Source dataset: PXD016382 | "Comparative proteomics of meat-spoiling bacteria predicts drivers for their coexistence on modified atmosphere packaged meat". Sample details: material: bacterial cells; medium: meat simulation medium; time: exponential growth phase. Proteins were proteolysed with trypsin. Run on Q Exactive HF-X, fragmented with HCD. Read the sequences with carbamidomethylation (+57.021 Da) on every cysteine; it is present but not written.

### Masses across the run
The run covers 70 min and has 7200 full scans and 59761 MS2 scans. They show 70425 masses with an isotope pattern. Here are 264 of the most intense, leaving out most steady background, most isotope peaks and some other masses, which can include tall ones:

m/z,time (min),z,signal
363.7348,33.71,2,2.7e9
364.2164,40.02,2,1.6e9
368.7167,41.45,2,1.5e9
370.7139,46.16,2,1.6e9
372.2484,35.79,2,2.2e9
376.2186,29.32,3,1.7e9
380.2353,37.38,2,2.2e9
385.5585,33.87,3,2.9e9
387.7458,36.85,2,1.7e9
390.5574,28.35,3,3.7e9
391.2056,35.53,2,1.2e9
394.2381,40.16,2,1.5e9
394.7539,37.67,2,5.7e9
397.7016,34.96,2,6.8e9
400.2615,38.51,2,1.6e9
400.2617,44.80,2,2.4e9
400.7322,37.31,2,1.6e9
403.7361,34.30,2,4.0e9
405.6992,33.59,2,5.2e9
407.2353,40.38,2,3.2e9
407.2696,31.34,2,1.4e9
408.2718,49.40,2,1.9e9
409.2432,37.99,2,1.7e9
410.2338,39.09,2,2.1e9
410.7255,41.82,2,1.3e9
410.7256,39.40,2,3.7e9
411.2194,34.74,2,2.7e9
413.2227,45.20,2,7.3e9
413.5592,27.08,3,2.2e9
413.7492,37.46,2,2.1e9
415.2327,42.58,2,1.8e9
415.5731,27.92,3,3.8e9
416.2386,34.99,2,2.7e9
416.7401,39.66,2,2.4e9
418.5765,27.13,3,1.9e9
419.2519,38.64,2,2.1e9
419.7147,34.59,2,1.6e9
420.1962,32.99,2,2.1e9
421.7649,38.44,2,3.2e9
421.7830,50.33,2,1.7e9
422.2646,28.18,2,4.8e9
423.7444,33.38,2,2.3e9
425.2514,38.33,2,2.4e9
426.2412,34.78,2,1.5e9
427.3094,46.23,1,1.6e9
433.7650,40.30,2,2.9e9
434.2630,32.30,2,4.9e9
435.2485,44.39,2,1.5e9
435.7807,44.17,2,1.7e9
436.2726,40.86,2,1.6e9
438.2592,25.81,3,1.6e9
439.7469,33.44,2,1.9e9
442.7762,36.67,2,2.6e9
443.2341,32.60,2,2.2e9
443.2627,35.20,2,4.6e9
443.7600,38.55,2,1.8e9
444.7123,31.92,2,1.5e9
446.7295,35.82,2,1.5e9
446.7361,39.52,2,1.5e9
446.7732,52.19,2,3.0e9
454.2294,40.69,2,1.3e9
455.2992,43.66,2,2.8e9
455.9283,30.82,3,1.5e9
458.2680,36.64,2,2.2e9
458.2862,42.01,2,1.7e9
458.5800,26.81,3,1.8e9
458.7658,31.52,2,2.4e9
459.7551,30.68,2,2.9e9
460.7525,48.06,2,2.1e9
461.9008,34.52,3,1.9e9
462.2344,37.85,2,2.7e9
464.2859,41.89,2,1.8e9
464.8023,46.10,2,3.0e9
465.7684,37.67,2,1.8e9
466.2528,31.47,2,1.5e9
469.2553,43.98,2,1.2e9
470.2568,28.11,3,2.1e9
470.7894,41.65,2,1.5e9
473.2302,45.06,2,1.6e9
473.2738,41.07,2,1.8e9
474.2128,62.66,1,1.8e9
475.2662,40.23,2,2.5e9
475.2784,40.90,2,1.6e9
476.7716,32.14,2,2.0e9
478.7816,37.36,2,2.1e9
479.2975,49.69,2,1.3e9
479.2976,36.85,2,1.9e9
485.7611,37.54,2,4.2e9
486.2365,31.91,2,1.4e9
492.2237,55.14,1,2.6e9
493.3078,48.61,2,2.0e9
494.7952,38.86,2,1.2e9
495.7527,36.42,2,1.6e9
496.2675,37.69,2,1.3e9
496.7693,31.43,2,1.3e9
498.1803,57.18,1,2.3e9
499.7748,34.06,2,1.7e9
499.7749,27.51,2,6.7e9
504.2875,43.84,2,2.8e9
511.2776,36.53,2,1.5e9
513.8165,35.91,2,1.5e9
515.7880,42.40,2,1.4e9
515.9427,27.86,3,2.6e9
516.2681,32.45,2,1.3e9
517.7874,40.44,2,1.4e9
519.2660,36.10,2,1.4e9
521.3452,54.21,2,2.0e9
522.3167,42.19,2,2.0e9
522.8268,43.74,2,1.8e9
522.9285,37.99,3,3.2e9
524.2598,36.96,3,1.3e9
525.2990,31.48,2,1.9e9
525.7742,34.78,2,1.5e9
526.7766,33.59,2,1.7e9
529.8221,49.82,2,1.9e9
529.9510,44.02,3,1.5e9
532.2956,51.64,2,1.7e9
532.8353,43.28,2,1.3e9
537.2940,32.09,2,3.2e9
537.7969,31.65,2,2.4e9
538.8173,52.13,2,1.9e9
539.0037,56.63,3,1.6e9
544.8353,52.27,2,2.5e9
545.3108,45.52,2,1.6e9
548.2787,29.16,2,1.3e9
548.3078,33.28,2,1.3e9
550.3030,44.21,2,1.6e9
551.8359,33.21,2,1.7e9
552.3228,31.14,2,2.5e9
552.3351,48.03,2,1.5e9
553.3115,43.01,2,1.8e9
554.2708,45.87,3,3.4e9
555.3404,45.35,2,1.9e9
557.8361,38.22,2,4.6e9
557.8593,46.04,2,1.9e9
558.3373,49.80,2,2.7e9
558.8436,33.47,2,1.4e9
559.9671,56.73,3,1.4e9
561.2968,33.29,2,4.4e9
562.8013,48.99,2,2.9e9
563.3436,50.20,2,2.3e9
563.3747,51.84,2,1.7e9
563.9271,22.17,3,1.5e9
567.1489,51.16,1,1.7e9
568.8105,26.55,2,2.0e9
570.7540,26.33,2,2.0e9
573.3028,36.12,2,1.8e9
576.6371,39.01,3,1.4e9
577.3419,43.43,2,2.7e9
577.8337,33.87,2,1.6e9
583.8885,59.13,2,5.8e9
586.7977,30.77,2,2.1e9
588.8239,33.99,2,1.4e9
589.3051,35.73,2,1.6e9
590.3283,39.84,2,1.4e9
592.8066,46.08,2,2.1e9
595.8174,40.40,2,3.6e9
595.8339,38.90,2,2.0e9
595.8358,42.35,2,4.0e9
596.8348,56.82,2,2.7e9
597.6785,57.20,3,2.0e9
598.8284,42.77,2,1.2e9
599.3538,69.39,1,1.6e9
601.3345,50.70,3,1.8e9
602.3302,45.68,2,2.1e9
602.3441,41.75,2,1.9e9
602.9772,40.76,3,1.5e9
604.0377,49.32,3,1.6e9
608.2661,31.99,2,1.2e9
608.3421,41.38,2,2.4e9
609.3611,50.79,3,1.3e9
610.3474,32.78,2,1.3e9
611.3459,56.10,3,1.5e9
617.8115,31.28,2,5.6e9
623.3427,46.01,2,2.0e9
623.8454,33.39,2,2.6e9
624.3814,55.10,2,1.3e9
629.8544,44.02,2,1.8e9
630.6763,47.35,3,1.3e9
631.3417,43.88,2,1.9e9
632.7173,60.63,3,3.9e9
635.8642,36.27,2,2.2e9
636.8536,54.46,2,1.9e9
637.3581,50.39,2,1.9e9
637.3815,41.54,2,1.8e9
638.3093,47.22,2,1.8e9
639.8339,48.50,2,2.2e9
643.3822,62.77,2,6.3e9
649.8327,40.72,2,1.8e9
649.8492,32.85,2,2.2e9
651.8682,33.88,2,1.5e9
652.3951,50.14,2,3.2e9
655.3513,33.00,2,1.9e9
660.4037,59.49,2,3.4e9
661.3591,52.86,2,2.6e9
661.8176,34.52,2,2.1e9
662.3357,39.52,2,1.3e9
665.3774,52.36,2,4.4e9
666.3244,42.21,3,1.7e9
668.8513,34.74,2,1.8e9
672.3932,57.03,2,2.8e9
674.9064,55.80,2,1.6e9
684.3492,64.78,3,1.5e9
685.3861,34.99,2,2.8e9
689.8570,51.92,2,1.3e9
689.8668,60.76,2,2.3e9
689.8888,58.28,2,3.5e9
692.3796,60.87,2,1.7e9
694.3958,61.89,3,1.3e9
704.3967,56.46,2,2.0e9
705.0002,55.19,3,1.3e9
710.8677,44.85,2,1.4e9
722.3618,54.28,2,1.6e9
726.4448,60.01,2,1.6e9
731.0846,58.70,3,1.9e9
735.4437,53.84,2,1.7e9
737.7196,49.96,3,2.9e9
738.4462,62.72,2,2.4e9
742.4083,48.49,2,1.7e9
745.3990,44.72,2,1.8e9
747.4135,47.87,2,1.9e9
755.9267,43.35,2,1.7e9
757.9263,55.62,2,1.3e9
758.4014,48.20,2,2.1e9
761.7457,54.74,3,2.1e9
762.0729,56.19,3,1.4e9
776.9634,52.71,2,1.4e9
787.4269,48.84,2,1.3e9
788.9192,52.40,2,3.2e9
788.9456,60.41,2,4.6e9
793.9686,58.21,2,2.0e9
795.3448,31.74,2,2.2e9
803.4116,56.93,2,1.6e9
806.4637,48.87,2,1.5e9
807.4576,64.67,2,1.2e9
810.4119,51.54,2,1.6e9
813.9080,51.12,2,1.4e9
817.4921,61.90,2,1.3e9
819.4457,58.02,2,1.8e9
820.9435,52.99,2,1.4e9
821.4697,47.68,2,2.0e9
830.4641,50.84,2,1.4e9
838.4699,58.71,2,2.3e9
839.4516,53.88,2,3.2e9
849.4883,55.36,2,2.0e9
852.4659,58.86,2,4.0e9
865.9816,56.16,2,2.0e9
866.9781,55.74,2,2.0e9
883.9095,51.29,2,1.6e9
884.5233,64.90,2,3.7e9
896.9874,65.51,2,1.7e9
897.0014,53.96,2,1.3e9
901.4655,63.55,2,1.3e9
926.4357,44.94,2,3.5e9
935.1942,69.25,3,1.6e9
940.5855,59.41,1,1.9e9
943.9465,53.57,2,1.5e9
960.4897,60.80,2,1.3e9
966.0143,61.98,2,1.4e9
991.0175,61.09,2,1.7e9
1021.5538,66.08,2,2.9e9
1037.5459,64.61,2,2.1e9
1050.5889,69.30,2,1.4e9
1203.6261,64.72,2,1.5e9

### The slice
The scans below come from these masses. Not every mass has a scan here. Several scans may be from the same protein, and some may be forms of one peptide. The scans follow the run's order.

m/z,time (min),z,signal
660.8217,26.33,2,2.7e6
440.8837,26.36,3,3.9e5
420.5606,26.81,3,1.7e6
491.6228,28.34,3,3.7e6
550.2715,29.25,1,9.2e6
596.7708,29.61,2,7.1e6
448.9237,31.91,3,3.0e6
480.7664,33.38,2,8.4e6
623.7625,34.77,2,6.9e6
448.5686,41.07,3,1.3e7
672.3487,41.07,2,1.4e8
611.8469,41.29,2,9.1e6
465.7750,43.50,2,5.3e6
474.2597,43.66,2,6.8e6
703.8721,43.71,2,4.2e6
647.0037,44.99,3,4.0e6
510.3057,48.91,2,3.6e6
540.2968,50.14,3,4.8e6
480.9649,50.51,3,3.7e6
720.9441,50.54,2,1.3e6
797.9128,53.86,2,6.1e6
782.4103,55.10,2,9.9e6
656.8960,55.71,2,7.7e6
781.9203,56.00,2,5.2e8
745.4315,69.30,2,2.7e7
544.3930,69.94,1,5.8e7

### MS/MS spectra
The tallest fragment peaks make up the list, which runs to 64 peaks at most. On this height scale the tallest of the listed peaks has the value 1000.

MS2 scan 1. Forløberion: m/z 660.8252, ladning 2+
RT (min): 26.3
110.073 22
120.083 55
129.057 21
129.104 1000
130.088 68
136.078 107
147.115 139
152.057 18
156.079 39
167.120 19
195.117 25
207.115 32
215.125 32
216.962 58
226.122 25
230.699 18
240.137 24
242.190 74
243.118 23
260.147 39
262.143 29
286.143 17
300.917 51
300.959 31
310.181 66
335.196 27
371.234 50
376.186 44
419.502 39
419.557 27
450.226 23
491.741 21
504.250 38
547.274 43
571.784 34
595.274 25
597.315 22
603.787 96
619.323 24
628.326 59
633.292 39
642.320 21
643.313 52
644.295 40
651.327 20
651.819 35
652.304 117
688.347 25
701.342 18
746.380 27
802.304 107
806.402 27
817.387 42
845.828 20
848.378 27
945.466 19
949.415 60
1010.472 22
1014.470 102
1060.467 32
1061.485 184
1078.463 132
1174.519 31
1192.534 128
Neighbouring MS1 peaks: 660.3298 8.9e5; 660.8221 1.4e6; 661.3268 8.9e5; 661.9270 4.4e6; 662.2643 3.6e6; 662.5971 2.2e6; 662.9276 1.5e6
Leading candidate: KMGEELEQNDK - 0.90
From: Helicase-exonuclease AddAB subunit AddB (addB, A0A1D2LUC4)
Marked peaks: 129.104: y1-H2O, 130.088: y1-NH3, 147.115: y1, 243.118: b2-NH3, 260.147: b2, 262.143: y2, 376.186: y3, 504.250: y4, 633.292: y5, 651.819: prec-H2O++, 652.304: prec-NH3++, 688.347: b6, 746.380: y6, 817.387: b7, 1061.485: y9, 1174.519: b10, 1192.534: y10

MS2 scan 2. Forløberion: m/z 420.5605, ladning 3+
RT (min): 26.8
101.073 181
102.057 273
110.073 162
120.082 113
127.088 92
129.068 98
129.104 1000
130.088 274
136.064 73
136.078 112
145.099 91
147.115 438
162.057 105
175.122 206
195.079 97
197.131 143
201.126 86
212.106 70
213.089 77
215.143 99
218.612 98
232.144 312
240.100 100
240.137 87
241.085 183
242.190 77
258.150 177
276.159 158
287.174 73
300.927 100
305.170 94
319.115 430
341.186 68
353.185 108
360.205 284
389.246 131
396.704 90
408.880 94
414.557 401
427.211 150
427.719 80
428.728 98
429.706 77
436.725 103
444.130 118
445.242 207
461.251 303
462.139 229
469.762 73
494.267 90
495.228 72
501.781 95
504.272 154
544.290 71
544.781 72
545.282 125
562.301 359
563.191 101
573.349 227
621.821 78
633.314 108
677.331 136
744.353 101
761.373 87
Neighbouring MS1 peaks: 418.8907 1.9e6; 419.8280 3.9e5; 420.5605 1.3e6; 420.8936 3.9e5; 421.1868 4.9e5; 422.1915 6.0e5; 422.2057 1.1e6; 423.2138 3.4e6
Leading candidate: QELKQEDIEK - 0.99
From: Helicase-exonuclease AddAB subunit AddB (addB, A0A1D2LUC4)
Marked peaks: 101.073: a1, 102.057: immonium E, 129.104: y1-H2O, 130.088: y1-NH3, 147.115: y1, 240.100: b2-H2O, 241.085: b2-NH3, 258.150: y2-H2O, 276.159: y2, 305.170: b5-H2O++, 353.185: b3-H2O, 389.246: y3, 414.557: prec-H2O+++, 427.211: b7-H2O++, 436.725: y7-NH3++, 445.242: y7++, 501.781: y8++, 504.272: y4, 633.314: y5, 744.353: y6-NH3, 761.373: y6

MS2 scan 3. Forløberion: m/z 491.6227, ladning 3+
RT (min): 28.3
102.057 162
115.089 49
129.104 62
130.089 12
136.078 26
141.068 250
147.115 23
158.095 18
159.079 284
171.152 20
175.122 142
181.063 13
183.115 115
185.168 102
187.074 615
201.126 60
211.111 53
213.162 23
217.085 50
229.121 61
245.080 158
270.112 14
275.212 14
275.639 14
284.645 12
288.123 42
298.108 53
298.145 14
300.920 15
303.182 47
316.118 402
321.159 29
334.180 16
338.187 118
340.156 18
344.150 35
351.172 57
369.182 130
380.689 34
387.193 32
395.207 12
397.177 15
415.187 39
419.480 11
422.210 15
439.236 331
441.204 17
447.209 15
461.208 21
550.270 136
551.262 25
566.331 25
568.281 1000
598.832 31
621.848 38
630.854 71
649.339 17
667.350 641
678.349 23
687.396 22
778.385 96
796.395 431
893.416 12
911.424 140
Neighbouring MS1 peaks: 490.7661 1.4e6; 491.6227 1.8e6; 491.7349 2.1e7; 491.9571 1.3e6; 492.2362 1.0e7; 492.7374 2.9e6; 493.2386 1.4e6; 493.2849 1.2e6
Leading candidate: VIESDKQADVLKK - 0.90
From: Helicase-exonuclease AddAB subunit AddB (addB, A0A1D2LUC4)
Marked peaks: 102.057: immonium E, 129.104: y1-H2O, 130.089: y1-NH3, 147.115: y1, 185.168: a2, 213.162: b2, 275.212: y2, 566.331: y10++, 621.848: y11-H2O++, 630.854: y11++, 687.396: y12++
Likely interfering peptide: ADEVETYR, charge 2, m/z 491.74; its peaks: 175.122: y1, 187.074: b2, 316.118: b3, 338.187: y2, 415.187: b4, 439.236: y3, 568.281: y4, 667.350: y5, 796.395: y6, 911.424: y7

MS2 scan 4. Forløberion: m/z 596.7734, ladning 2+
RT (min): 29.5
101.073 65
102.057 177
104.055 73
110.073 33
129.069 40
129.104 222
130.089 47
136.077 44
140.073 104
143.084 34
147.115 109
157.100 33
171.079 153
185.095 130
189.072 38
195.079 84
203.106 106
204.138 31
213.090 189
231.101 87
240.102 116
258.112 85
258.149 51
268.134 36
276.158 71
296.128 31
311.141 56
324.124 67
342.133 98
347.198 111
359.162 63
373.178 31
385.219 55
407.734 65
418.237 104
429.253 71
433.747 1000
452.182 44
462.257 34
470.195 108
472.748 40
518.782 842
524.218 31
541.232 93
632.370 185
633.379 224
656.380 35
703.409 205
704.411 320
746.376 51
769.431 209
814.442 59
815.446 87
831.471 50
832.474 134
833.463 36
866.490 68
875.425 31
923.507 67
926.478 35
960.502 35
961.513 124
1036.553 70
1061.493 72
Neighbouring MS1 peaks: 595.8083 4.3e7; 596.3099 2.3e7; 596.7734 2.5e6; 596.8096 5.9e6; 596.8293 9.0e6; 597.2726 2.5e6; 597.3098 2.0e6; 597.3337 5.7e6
Against scan 1, this peptide measures about 128.10 Da lighter. The peaks in common include scan 1's y1, y6 and y9.
Leading candidate: MGEELEQNDK - 0.90
From: Helicase-exonuclease AddAB subunit AddB (addB, A0A1D2LUC4)
Marked peaks: 101.073: immonium Q, 102.057: immonium E, 104.055: immonium M, 129.104: y1-H2O, 130.089: y1-NH3, 147.115: y1, 189.072: b2, 359.162: y3-NH3, 746.376: y6, 875.425: y7, 1061.493: y9
Likely interfering peptide: ETEQAITAAEK, charge 2, m/z 595.81; its peaks: 231.101: b2, 276.158: y2, 347.198: y3, 418.237: y4, 632.370: y6, 703.409: y7, 831.471: y8

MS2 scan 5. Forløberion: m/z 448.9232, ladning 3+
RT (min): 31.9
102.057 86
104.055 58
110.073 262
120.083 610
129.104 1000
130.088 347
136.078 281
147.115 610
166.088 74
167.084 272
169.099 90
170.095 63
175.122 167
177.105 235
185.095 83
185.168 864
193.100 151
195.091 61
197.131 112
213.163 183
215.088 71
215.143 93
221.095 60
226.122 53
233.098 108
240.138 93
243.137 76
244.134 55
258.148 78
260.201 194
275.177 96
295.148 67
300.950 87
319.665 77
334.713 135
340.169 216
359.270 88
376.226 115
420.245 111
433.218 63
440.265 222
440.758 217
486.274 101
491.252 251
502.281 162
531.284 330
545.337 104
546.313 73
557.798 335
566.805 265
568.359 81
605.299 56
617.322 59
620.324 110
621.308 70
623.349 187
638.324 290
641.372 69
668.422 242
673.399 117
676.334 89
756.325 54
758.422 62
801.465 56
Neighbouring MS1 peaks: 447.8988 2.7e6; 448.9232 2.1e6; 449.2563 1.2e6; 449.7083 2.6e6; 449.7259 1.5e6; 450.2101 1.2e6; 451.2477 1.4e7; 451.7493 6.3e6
Compared with scan 3, this peptide measures about 128.10 Da lighter. The peaks in common include scan 3's b2 and y1. Moved by the same mass, divided by the ion's charge: scan 3's y10++ to 502.281 (y9++ here), y11++ to 566.805 (y10++ here), y12++ to 623.349 (y11++ here).
Leading candidate: VIESDKQADVLK - 0.99
From: Helicase-exonuclease AddAB subunit AddB (addB, A0A1D2LUC4)
Marked peaks: 102.057: immonium E, 129.104: y1-H2O, 130.088: y1-NH3, 147.115: y1, 185.168: a2, 213.163: b2, 260.201: y2, 359.270: y3, 502.281: y9++, 545.337: y5, 557.798: y10-H2O++, 566.805: y10++, 623.349: y11++, 673.399: y6

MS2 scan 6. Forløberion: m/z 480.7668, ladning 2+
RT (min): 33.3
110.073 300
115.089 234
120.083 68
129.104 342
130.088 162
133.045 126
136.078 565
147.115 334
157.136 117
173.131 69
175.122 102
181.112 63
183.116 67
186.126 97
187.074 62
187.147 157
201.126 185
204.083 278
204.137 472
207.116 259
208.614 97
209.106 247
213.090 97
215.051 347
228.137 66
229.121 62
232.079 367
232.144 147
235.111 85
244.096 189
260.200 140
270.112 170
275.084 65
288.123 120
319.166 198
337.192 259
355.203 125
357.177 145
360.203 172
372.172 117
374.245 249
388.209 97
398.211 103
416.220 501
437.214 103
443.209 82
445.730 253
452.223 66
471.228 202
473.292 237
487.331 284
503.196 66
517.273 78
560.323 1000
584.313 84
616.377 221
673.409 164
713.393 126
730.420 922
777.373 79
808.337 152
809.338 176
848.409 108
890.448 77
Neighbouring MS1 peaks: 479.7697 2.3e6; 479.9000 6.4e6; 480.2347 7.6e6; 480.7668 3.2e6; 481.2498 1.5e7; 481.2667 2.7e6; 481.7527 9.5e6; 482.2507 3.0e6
Leading candidate: EGTISLQGR - 0.99
From: Helicase-exonuclease AddAB subunit AddB (addB, A0A1D2LUC4)
Marked peaks: 175.122: y1, 187.074: b2, 232.144: y2, 270.112: b3-H2O, 288.123: b3, 360.203: y3, 473.292: y4, 560.323: y5, 673.409: y6
Likely interfering peptide: AYAHYSDLTPDGK, charge 3, m/z 479.90; its peaks: 147.115: y1, 204.137: y2, 235.111: b2, 319.166: y3, 416.220: y4, 443.209: b4, 517.273: y5, 808.337: b7

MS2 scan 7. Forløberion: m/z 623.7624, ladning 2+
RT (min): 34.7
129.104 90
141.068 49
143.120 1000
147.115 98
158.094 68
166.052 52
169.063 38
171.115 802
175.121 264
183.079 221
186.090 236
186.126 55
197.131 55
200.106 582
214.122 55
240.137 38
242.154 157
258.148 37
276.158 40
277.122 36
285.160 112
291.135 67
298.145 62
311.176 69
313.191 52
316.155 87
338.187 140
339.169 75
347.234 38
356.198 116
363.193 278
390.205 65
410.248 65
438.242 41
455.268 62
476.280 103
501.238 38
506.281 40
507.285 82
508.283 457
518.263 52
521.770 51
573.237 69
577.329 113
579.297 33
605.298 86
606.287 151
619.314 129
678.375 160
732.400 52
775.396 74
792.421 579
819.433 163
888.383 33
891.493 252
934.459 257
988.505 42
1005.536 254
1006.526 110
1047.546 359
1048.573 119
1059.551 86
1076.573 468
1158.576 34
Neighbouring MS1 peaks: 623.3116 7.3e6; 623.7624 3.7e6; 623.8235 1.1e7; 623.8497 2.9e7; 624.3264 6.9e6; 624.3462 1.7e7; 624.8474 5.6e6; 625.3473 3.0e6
Leading candidate: TPCQFCDYR - 0.90
From: Helicase-exonuclease AddAB subunit AddB (addB, A0A1D2LUC4)
Marked peaks: 158.094: y1-NH3, 171.115: a2, 175.121: y1, 338.187: y2, 573.237: y8++, 888.383: y6

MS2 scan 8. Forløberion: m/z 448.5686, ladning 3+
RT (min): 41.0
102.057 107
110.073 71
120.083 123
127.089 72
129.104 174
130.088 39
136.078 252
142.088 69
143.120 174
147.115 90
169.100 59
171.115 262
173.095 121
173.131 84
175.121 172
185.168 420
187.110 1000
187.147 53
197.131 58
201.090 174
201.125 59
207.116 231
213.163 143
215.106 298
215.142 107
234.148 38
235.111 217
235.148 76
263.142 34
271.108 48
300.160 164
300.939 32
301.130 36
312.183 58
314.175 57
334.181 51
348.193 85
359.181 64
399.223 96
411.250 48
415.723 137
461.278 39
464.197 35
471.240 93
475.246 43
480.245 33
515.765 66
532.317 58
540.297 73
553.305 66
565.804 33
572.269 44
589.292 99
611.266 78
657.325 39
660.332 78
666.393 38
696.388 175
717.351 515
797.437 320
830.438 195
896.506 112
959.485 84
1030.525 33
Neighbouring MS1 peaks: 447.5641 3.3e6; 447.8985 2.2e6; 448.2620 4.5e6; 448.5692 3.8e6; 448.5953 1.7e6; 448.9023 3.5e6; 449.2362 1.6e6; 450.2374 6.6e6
Leading candidate: DVVAEIGANYHR - 0.99
From: Coproporphyrin III ferrochelatase (hemH, A0A2X0R689)
Marked peaks: 102.057: immonium E, 110.073: immonium H, 136.078: immonium Y, 143.120: int(VA-CO), 171.115: int(VA), 173.095: int(AE-CO), 175.121: y1, 187.110: a2, 201.090: int(AE), 215.106: b2, 300.160: int(VAE), 312.183: y2, 314.175: b3, 359.181: y6++, 415.723: y7++, 471.240: y8-H2O++, 475.246: y3, 480.245: y8++, 515.765: y9++, 572.269: y4-NH3, 589.292: y4, 660.332: y5, 717.351: y6, 830.438: y7, 959.485: y8, 1030.525: y9
Likely interfering peptide: LVAYVTGVEHVR, charge 3, m/z 448.26; its peaks: 213.163: b2, 411.250: y3, 540.297: y4, 696.388: y6, 797.437: y7, 896.506: y8

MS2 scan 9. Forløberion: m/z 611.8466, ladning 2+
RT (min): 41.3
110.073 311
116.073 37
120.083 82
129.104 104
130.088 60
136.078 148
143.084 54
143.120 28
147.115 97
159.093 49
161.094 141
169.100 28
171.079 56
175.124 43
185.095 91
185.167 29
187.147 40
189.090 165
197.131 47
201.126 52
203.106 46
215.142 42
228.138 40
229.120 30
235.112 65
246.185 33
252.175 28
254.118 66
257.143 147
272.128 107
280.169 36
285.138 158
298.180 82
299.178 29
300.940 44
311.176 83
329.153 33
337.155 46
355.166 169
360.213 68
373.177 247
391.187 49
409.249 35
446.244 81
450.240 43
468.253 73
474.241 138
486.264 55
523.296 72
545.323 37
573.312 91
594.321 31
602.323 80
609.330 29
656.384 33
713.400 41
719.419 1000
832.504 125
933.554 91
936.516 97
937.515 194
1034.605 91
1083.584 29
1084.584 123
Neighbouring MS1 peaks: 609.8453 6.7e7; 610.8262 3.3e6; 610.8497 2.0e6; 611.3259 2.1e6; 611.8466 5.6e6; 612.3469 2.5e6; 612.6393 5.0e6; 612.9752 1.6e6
Leading candidate: TSTTIPVNYVK - 0.99
From: Helicase-exonuclease AddAB subunit AddB (addB, A0A1D2LUC4)
Marked peaks: 129.104: y1-H2O, 130.088: y1-NH3, 136.078: immonium Y, 147.115: y1, 161.094: a2, 171.079: b2-H2O, 185.095: int(TT-H2O), 187.147: int(TI-CO), 189.090: b2, 197.131: int(PV), 203.106: int(TT), 215.142: int(TI), 246.185: y2, 272.128: b3-H2O, 311.176: int(PVN), 360.213: y6++, 373.177: b4-H2O, 391.187: b4, 409.249: y3, 474.241: int(PVNY), 486.264: b5-H2O, 523.296: y4, 573.312: int(PVNYV), 719.419: y6, 832.504: y7, 933.554: y8, 1034.605: y9

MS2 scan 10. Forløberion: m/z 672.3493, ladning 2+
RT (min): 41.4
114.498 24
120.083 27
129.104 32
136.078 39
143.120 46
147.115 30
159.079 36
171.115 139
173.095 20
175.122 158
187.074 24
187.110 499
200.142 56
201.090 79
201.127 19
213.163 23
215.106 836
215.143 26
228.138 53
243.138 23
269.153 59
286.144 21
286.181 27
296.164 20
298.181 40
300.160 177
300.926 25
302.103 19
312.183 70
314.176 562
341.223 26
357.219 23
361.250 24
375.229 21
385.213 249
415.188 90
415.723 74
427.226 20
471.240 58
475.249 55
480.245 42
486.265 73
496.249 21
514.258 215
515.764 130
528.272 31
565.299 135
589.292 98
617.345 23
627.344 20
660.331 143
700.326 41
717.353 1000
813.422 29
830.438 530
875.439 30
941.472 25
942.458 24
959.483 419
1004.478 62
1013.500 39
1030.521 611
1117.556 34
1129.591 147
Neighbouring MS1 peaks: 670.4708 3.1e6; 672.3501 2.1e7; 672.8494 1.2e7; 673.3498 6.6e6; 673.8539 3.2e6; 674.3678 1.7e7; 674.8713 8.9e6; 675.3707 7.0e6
The same neutral mass as scan 8, at another charge and at about the same time. Shared peaks include that scan's y5, y6, y7, y7++, y8, y8++, y9 and y9++.
Leading candidate: DVVAEIGANYHR - 0.99
From: Coproporphyrin III ferrochelatase (hemH, A0A2X0R689)
Marked peaks: 136.078: immonium Y, 143.120: int(VA-CO), 171.115: int(VA), 173.095: int(AE-CO), 175.122: y1, 187.110: a2, 201.090: int(AE), 215.106: b2, 215.143: int(EI-CO), 243.138: int(EI), 286.181: a3, 296.164: b3-H2O, 300.160: int(VAE), 312.183: y2, 314.176: b3, 357.219: a4, 385.213: b4, 415.723: y7++, 471.240: y8-H2O++, 475.249: y3, 480.245: y8++, 486.265: a5, 496.249: b5-H2O, 514.258: b5, 515.764: y9++, 565.299: y10++, 589.292: y4, 627.344: b6, 660.331: y5, 700.326: y6-NH3, 717.353: y6, 830.438: y7, 941.472: y8-H2O, 942.458: y8-NH3, 959.483: y8, 1013.500: y9-NH3, 1030.521: y9, 1129.591: y10

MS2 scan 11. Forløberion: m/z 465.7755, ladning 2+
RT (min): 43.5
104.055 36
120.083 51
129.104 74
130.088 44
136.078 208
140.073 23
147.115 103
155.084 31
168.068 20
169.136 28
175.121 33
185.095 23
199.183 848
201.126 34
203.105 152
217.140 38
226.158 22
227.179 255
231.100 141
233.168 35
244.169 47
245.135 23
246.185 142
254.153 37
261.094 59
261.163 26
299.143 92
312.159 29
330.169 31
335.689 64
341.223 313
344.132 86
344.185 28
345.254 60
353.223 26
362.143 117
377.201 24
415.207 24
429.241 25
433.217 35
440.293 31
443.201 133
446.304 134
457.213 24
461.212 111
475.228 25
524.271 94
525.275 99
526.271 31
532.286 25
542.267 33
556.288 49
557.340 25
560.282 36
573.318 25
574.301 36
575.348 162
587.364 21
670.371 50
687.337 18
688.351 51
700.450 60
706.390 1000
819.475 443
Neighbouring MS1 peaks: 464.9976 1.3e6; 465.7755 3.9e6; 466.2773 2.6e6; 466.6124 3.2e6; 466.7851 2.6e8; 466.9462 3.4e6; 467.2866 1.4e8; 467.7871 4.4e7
Leading candidate: TELFVPPK - 0.99
From: Helicase-exonuclease AddAB subunit AddB (addB, A0A1D2LUC4)
Marked peaks: 120.083: immonium F, 129.104: y1-H2O, 130.088: y1-NH3, 147.115: y1, 203.105: a2, 226.158: y2-H2O, 231.100: b2, 244.169: y2, 341.223: y3, 344.185: b3, 440.293: y4, 587.364: y5, 700.450: y6

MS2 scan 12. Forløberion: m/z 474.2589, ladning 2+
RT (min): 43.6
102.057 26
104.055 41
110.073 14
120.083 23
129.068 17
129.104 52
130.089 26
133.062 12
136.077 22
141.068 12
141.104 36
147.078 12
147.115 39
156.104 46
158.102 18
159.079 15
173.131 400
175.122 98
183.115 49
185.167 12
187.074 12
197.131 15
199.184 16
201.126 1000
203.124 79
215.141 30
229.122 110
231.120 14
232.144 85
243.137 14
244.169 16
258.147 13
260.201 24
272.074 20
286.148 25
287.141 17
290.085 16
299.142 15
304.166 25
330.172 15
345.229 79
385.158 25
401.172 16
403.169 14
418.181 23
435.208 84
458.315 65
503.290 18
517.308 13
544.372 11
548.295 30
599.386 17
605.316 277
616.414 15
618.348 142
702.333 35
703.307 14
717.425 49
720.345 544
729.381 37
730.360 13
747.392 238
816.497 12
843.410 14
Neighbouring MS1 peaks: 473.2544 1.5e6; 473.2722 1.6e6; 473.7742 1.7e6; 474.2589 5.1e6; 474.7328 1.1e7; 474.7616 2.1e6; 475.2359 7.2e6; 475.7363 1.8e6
Leading candidate: SLECIIGR - 0.99
From: Helicase-exonuclease AddAB subunit AddB (addB, A0A1D2LUC4)
Marked peaks: 102.057: immonium E, 173.131: a2, 175.122: y1, 183.115: b2-H2O, 201.126: b2, 215.141: int(LE-CO), 232.144: y2, 243.137: int(LE), 272.074: int(EC-H2O), 290.085: int(EC), 330.172: b3, 345.229: y3, 385.158: int(LEC-H2O), 403.169: int(LEC), 458.315: y4, 618.348: y5, 729.381: y6-H2O, 730.360: y6-NH3, 747.392: y6
Likely interfering peptide: DIDGLMER, charge 2, m/z 474.73; its peaks: 229.122: b2, 304.166: y2, 401.172: b4, 435.208: y3, 548.295: y4, 605.316: y5, 720.345: y6

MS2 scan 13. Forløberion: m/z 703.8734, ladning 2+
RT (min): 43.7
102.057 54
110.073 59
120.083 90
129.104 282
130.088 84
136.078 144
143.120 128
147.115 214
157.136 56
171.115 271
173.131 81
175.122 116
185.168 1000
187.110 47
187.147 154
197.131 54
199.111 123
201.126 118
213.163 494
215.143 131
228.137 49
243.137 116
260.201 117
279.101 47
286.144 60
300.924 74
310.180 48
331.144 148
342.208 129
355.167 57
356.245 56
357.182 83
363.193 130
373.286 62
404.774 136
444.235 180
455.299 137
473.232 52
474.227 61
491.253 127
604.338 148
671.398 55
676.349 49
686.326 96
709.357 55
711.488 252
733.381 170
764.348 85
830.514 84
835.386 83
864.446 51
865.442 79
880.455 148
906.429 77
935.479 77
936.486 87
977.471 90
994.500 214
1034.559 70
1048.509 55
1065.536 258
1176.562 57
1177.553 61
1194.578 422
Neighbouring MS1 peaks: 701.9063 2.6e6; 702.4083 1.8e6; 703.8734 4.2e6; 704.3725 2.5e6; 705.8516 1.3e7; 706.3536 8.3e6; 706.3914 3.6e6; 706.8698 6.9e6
Leading candidate: VIEANFEIQSEK - 0.99
From: Helicase-exonuclease AddAB subunit AddB (addB, A0A1D2LUC4)
Marked peaks: 102.057: immonium E, 120.083: immonium F, 129.104: y1-H2O, 130.088: y1-NH3, 147.115: y1, 185.168: a2, 213.163: b2, 215.143: int(IE-CO), 243.137: int(IE), 342.208: b3, 363.193: y3, 474.227: y4-NH3, 491.253: y4, 604.338: y5, 733.381: y6, 880.455: y7, 977.471: y8-NH3, 994.500: y8, 1048.509: y9-NH3, 1065.536: y9, 1176.562: y10-H2O, 1177.553: y10-NH3, 1194.578: y10

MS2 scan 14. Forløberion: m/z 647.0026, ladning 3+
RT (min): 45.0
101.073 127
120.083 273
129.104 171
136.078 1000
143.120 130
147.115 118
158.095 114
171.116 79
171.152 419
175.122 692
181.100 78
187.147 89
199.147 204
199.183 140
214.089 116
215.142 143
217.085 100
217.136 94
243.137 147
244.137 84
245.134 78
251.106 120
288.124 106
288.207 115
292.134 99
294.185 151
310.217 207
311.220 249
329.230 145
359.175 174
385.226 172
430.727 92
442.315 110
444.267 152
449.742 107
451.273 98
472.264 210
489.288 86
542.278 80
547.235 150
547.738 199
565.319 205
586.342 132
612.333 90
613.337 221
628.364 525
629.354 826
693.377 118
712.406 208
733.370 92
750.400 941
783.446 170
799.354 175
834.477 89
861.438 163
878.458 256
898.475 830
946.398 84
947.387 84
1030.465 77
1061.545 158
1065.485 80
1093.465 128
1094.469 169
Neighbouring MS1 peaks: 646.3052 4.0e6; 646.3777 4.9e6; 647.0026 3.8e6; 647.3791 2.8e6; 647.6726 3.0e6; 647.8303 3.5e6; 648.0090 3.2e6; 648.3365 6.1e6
Leading candidate: IDRIDVADYQGQNYLR - 0.99
From: Helicase-exonuclease AddAB subunit AddB (addB, A0A1D2LUC4)
Marked peaks: 101.073: immonium Q, 136.078: immonium Y, 143.120: int(VA-CO), 158.095: y1-NH3, 171.116: int(VA), 175.122: y1, 288.207: y2, 292.134: int(YQ), 385.226: b3, 449.742: b8++, 451.273: y3, 565.319: y4, 613.337: b5, 693.377: y5, 712.406: b6, 733.370: y6-NH3, 750.400: y6, 783.446: b7, 861.438: y7-NH3, 878.458: y7, 898.475: b8, 1061.545: b9

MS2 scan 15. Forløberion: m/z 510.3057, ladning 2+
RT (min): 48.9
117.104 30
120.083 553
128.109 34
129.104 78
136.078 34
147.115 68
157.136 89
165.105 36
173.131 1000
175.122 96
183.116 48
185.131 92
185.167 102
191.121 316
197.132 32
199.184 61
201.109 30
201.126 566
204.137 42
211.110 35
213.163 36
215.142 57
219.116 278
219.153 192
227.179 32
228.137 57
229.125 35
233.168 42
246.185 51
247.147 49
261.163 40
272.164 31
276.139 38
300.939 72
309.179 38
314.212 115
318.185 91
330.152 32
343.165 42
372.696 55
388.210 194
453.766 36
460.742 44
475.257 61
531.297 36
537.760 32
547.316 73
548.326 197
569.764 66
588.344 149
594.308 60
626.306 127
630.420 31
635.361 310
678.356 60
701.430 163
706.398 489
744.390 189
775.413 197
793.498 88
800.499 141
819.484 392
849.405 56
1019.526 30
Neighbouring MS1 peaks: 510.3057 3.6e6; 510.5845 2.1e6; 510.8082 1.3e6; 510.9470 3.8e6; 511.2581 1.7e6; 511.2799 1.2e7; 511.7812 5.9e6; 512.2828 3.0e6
Leading candidate: SLLASPYLR - 0.99
From: Helicase-exonuclease AddAB subunit AddB (addB, A0A1D2LUC4)
Marked peaks: 136.078: immonium Y, 157.136: int(LA-CO), 173.131: a2, 175.122: y1, 183.116: b2-H2O, 185.131: int(LA), 199.184: int(LL-CO), 201.126: b2, 227.179: int(LL), 272.164: int(LAS), 309.179: y5-H2O++, 314.212: b3, 318.185: y5++, 531.297: y4-NH3, 548.326: y4, 635.361: y5, 706.398: y6, 819.484: y7
Likely interfering peptide: AFVIINDVK, charge 2, m/z 509.81; its peaks: 147.115: y1, 219.116: b2, 246.185: y2, 475.257: y4, 588.344: y5, 701.430: y6, 800.499: y7

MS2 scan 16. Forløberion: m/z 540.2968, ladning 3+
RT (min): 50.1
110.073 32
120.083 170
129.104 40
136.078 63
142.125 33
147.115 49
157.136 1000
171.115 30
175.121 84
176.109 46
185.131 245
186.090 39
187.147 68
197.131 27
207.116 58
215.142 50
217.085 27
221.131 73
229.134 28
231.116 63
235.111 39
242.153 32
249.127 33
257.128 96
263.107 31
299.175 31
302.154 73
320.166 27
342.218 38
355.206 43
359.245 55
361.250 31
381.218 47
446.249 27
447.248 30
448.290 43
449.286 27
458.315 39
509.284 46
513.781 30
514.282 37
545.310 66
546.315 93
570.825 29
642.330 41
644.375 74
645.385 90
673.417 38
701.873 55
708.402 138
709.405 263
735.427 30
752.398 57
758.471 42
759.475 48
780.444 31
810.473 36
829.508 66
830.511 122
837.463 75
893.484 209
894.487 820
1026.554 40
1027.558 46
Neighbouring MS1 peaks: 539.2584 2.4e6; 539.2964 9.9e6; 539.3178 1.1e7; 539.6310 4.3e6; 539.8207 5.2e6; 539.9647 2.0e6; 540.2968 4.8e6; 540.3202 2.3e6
Leading candidate: QRIDELENYVLAR - 0.90
From: Helicase-exonuclease AddAB subunit AddB (addB, A0A1D2LUC4)
Marked peaks: 136.078: immonium Y, 175.121: y1, 229.134: y2-NH3, 342.218: y3-NH3, 359.245: y3, 458.315: y4, 642.330: b5, 735.427: y6

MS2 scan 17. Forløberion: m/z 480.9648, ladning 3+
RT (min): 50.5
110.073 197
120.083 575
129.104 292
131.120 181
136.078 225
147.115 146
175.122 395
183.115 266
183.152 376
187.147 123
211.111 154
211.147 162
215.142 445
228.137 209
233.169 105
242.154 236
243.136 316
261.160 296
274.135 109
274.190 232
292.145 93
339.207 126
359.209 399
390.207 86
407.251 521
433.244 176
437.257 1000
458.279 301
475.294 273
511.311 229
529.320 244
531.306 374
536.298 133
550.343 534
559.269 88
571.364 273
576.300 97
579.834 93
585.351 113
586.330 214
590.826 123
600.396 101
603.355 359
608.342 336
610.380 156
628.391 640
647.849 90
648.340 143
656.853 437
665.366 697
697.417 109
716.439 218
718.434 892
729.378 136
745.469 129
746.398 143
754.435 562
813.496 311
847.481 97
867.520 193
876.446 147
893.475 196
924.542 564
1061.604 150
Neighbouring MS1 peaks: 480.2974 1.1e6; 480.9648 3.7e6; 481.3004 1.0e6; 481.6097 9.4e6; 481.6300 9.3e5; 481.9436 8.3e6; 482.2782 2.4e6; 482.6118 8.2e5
Leading candidate: KWLTVPLQTLNK - 0.99
From: Helicase-exonuclease AddAB subunit AddB (addB, A0A1D2LUC4)
Marked peaks: 129.104: y1-H2O, 147.115: y1, 261.160: y2, 339.207: int(PLQ), 407.251: y7++, 475.294: y4, 511.311: b4-H2O, 529.320: b4, 586.330: y5-NH3, 600.396: a5, 603.355: y5, 610.380: b5-H2O, 628.391: b5, 716.439: y6, 813.496: y7
Likely interfering peptide: LNGPHGIGFLYVR, charge 3, m/z 481.61; its peaks: 175.122: y1, 228.137: b2, 274.190: y2, 437.257: y3, 550.343: y4, 576.300: b6, 697.417: y5, 754.435: y6, 867.520: y7, 893.475: b9, 924.542: y8, 1061.604: y9

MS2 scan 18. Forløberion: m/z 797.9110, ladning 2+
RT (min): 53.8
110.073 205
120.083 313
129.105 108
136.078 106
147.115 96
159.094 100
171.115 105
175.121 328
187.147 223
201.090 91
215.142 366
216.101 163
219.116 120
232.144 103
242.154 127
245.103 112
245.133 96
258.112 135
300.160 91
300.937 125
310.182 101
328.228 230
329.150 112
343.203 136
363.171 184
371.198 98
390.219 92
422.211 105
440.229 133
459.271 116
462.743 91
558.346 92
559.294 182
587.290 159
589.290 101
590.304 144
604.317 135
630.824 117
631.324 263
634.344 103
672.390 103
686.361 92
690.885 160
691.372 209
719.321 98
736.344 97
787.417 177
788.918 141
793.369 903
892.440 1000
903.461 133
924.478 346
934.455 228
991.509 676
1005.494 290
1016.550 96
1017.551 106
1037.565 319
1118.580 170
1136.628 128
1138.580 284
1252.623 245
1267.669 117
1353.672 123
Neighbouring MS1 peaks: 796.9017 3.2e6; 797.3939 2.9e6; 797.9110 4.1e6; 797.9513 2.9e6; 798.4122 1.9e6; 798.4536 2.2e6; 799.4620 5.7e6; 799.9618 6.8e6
Leading candidate: AGITNFVVGW[Dioxidation]QSAGR - 0.85
From: Coproporphyrin III ferrochelatase (hemH, A0A2X0R689)
Marked peaks: 120.083: immonium F, 159.094: immonium W, 171.115: int(GI), 175.121: y1, 187.147: int(IT-CO), 215.142: int(IT), 216.101: int(TN), 232.144: y2, 242.154: b3, 343.203: b4, 363.171: int(TNF), 390.219: y4, 587.290: b6-NH3, 604.317: b6, 686.361: b7-NH3, 719.321: y6-NH3, 736.344: y6, 793.369: y7, 892.440: y8, 991.509: y9, 1138.580: y10, 1252.623: y11, 1353.672: y12

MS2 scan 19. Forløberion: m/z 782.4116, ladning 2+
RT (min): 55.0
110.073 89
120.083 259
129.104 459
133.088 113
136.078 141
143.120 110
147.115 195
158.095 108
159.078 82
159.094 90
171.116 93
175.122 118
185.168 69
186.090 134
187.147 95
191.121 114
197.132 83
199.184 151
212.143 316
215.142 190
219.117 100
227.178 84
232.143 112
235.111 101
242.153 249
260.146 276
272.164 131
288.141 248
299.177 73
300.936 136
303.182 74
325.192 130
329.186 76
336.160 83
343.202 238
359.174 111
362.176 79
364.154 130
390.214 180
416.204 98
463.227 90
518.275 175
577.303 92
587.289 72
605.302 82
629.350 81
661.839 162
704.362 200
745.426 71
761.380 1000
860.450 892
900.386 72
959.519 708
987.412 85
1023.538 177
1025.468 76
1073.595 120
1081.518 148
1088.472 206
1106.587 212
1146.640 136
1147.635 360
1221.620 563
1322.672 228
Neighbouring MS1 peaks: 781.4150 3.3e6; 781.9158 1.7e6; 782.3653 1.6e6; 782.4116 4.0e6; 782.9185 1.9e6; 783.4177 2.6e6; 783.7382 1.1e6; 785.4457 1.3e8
Compared with scan 18, this peptide measures about 31.00 Da lighter. Shared peaks include scan 18's b3, b4, y1, y2 and y4. Shifted by that mass: scan 18's y11 to 1221.620, y12 to 1322.672.
Leading candidate: AGITN[Deamidated]FVVGWQSAGR - 0.99
From: Coproporphyrin III ferrochelatase (hemH, A0A2X0R689)
Marked peaks: 120.083: immonium F, 143.120: int(GI-CO), 158.095: y1-NH3, 159.078: int(SA), 159.094: immonium W, 171.116: int(GI), 175.122: y1, 187.147: int(IT-CO), 197.132: int(IT-H2O), 215.142: int(IT), 232.143: y2, 242.153: b3, 272.164: int(GIT), 303.182: y3, 325.192: b4-H2O, 343.202: b4, 362.176: int(N[Deamidated]FV), 364.154: int(TN[Deamidated]F), 390.214: y4, 463.227: int(TN[Deamidated]FV), 518.275: y5, 577.303: a6, 587.289: b6-H2O, 605.302: b6, 661.839: y12++, 761.380: y7, 959.519: y9, 1106.587: y10, 1221.620: y11, 1322.672: y12

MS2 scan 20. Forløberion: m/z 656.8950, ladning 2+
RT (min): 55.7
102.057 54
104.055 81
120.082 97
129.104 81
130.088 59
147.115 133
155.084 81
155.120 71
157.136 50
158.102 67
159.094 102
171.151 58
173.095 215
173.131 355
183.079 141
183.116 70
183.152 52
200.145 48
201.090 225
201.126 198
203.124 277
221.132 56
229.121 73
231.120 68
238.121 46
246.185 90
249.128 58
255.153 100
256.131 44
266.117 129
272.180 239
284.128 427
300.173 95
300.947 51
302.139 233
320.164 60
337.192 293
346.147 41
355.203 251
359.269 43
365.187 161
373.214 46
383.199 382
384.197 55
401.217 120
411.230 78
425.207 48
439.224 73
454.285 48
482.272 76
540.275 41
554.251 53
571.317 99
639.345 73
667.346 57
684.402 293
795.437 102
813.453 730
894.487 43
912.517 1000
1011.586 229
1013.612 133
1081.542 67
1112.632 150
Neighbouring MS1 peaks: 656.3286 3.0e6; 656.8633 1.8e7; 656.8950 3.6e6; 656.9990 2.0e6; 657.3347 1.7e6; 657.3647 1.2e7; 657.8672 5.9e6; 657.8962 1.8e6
Leading candidate: WLTVPLQTLNK - 0.90
From: Helicase-exonuclease AddAB subunit AddB (addB, A0A1D2LUC4)
Marked peaks: 130.088: y1-NH3, 147.115: y1, 159.094: immonium W, 272.180: a2, 300.173: b2, 401.217: b3, 482.272: b4-H2O, 1013.612: y9

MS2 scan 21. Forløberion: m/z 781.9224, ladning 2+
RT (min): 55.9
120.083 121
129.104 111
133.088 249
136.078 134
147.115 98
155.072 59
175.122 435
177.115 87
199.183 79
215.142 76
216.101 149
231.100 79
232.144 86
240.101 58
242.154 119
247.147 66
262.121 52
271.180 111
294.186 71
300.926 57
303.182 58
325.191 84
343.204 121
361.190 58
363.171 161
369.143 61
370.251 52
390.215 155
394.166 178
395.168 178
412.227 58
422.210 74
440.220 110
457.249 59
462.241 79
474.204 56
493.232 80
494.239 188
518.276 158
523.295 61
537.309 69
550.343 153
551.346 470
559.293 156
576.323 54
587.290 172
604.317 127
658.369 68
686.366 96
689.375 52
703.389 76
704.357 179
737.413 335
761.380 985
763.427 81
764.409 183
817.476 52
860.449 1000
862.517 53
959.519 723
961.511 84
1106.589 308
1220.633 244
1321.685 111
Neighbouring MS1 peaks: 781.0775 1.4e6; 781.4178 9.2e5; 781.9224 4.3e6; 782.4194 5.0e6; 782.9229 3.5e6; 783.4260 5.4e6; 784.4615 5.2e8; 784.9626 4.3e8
Compared with scan 19, this peptide measures about 0.98 Da lighter. Shared peaks include that scan's y1, y2, y3, y4, y5, y7, y9 and y10. Moved by the same mass: that scan's b6 to 604.317, y11 to 1220.633, y12 to 1321.685.
Leading candidate: AGITNFVVGWQSAGR - 0.99
From: Coproporphyrin III ferrochelatase (hemH, A0A2X0R689)
Marked peaks: 120.083: immonium F, 175.122: y1, 215.142: int(IT), 216.101: int(TN), 232.144: y2, 242.154: b3, 247.147: int(FV), 262.121: int(NF), 303.182: y3, 325.191: b4-H2O, 343.204: b4, 361.190: int(NFV), 363.171: int(TNF), 390.215: y4, 440.220: b5-NH3, 457.249: b5, 462.241: int(TNFV), 518.276: y5, 576.323: a6, 587.290: b6-NH3, 604.317: b6, 686.366: b7-NH3, 703.389: b7, 704.357: y6, 761.380: y7, 860.449: y8, 959.519: y9, 1106.589: y10, 1220.633: y11, 1321.685: y12

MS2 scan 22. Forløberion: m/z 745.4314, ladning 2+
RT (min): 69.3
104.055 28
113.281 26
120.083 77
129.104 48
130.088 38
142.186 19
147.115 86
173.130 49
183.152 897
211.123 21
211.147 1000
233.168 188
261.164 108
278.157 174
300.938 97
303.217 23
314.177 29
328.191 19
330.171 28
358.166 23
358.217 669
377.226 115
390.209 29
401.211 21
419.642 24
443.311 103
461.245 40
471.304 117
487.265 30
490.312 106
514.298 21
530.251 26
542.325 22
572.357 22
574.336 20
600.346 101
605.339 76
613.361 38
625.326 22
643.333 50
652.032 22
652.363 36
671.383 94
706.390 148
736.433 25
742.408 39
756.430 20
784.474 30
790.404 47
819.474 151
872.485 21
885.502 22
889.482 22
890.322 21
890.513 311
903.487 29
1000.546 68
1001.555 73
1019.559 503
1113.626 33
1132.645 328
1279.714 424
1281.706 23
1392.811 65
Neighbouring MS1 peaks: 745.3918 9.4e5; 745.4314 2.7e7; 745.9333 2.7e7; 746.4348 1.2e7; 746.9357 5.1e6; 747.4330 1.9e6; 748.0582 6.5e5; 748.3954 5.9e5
Leading candidate: PLFIEALTDIVMK - 0.99
From: Coproporphyrin III ferrochelatase (hemH, A0A2X0R689)
Marked peaks: 104.055: immonium M, 120.083: immonium F, 129.104: y1-H2O, 130.088: y1-NH3, 147.115: y1, 183.152: a2, 211.147: b2, 233.168: int(LF-CO), 261.164: int(LF), 278.157: y2, 314.177: int(IEA), 328.191: int(DIV), 330.171: int(LTD), 358.217: b3, 377.226: y3, 390.209: int(FIE), 401.211: int(ALTD), 443.311: a4, 461.245: int(FIEA), 471.304: b4, 490.312: y4, 600.346: b5, 605.339: y5, 671.383: b6, 706.390: y6, 784.474: b7, 819.474: y7, 890.513: y8, 1000.546: b9, 1001.555: y9-H2O, 1019.559: y9, 1113.626: b10, 1132.645: y10, 1279.714: y11, 1392.811: y12

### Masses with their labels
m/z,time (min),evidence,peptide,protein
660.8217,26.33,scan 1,KMGEELEQNDK,addB
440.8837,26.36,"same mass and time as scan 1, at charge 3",KMGEELEQNDK,addB
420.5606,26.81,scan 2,QELKQEDIEK,addB
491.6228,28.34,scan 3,VIESDKQADVLKK,addB
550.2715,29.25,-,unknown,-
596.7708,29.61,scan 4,MGEELEQNDK,addB
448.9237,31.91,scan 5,VIESDKQADVLK,addB
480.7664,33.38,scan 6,EGTISLQGR,addB
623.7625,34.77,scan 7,TPCQFCDYR,addB
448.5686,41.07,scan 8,DVVAEIGANYHR,hemH
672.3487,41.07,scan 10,DVVAEIGANYHR,hemH
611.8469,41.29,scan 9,TSTTIPVNYVK,addB
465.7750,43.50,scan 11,TELFVPPK,addB
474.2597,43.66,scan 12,SLECIIGR,addB
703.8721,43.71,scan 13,VIEANFEIQSEK,addB
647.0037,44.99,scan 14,IDRIDVADYQGQNYLR,addB
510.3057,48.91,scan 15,SLLASPYLR,addB
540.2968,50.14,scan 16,QRIDELENYVLAR,addB
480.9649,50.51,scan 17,KWLTVPLQTLNK,addB
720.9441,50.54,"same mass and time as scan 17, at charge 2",KWLTVPLQTLNK,addB
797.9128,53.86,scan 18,AGITNFVVGW[Dioxidation]QSAGR,hemH
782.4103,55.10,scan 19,AGITN[Deamidated]FVVGWQSAGR,hemH
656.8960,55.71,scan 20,WLTVPLQTLNK,addB
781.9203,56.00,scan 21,AGITNFVVGWQSAGR,hemH
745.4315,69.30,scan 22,PLFIEALTDIVMK,hemH
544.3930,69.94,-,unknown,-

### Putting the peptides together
- Scans 1, 2, 3, 4, 5, 6, 7, 9, 11, 12, 13, 14, 15, 16, 17 and 20: 16 peptides of Helicase-exonuclease AddAB subunit AddB (addB, A0A1D2LUC4). These scans cover residues 2-9, 285-296, 401-408, 416-428, 471-482, 670-678, 928-952, 1014-1023, 1054-1064, 1114-1122 and 1138-1160 of its 1160 residues.
- Scans 8, 10, 18, 19, 21 and 22: 3 peptides of Coproporphyrin III ferrochelatase (hemH, A0A2X0R689). These scans cover residues 210-224, 273-284 and 292-304 of its 310 residues.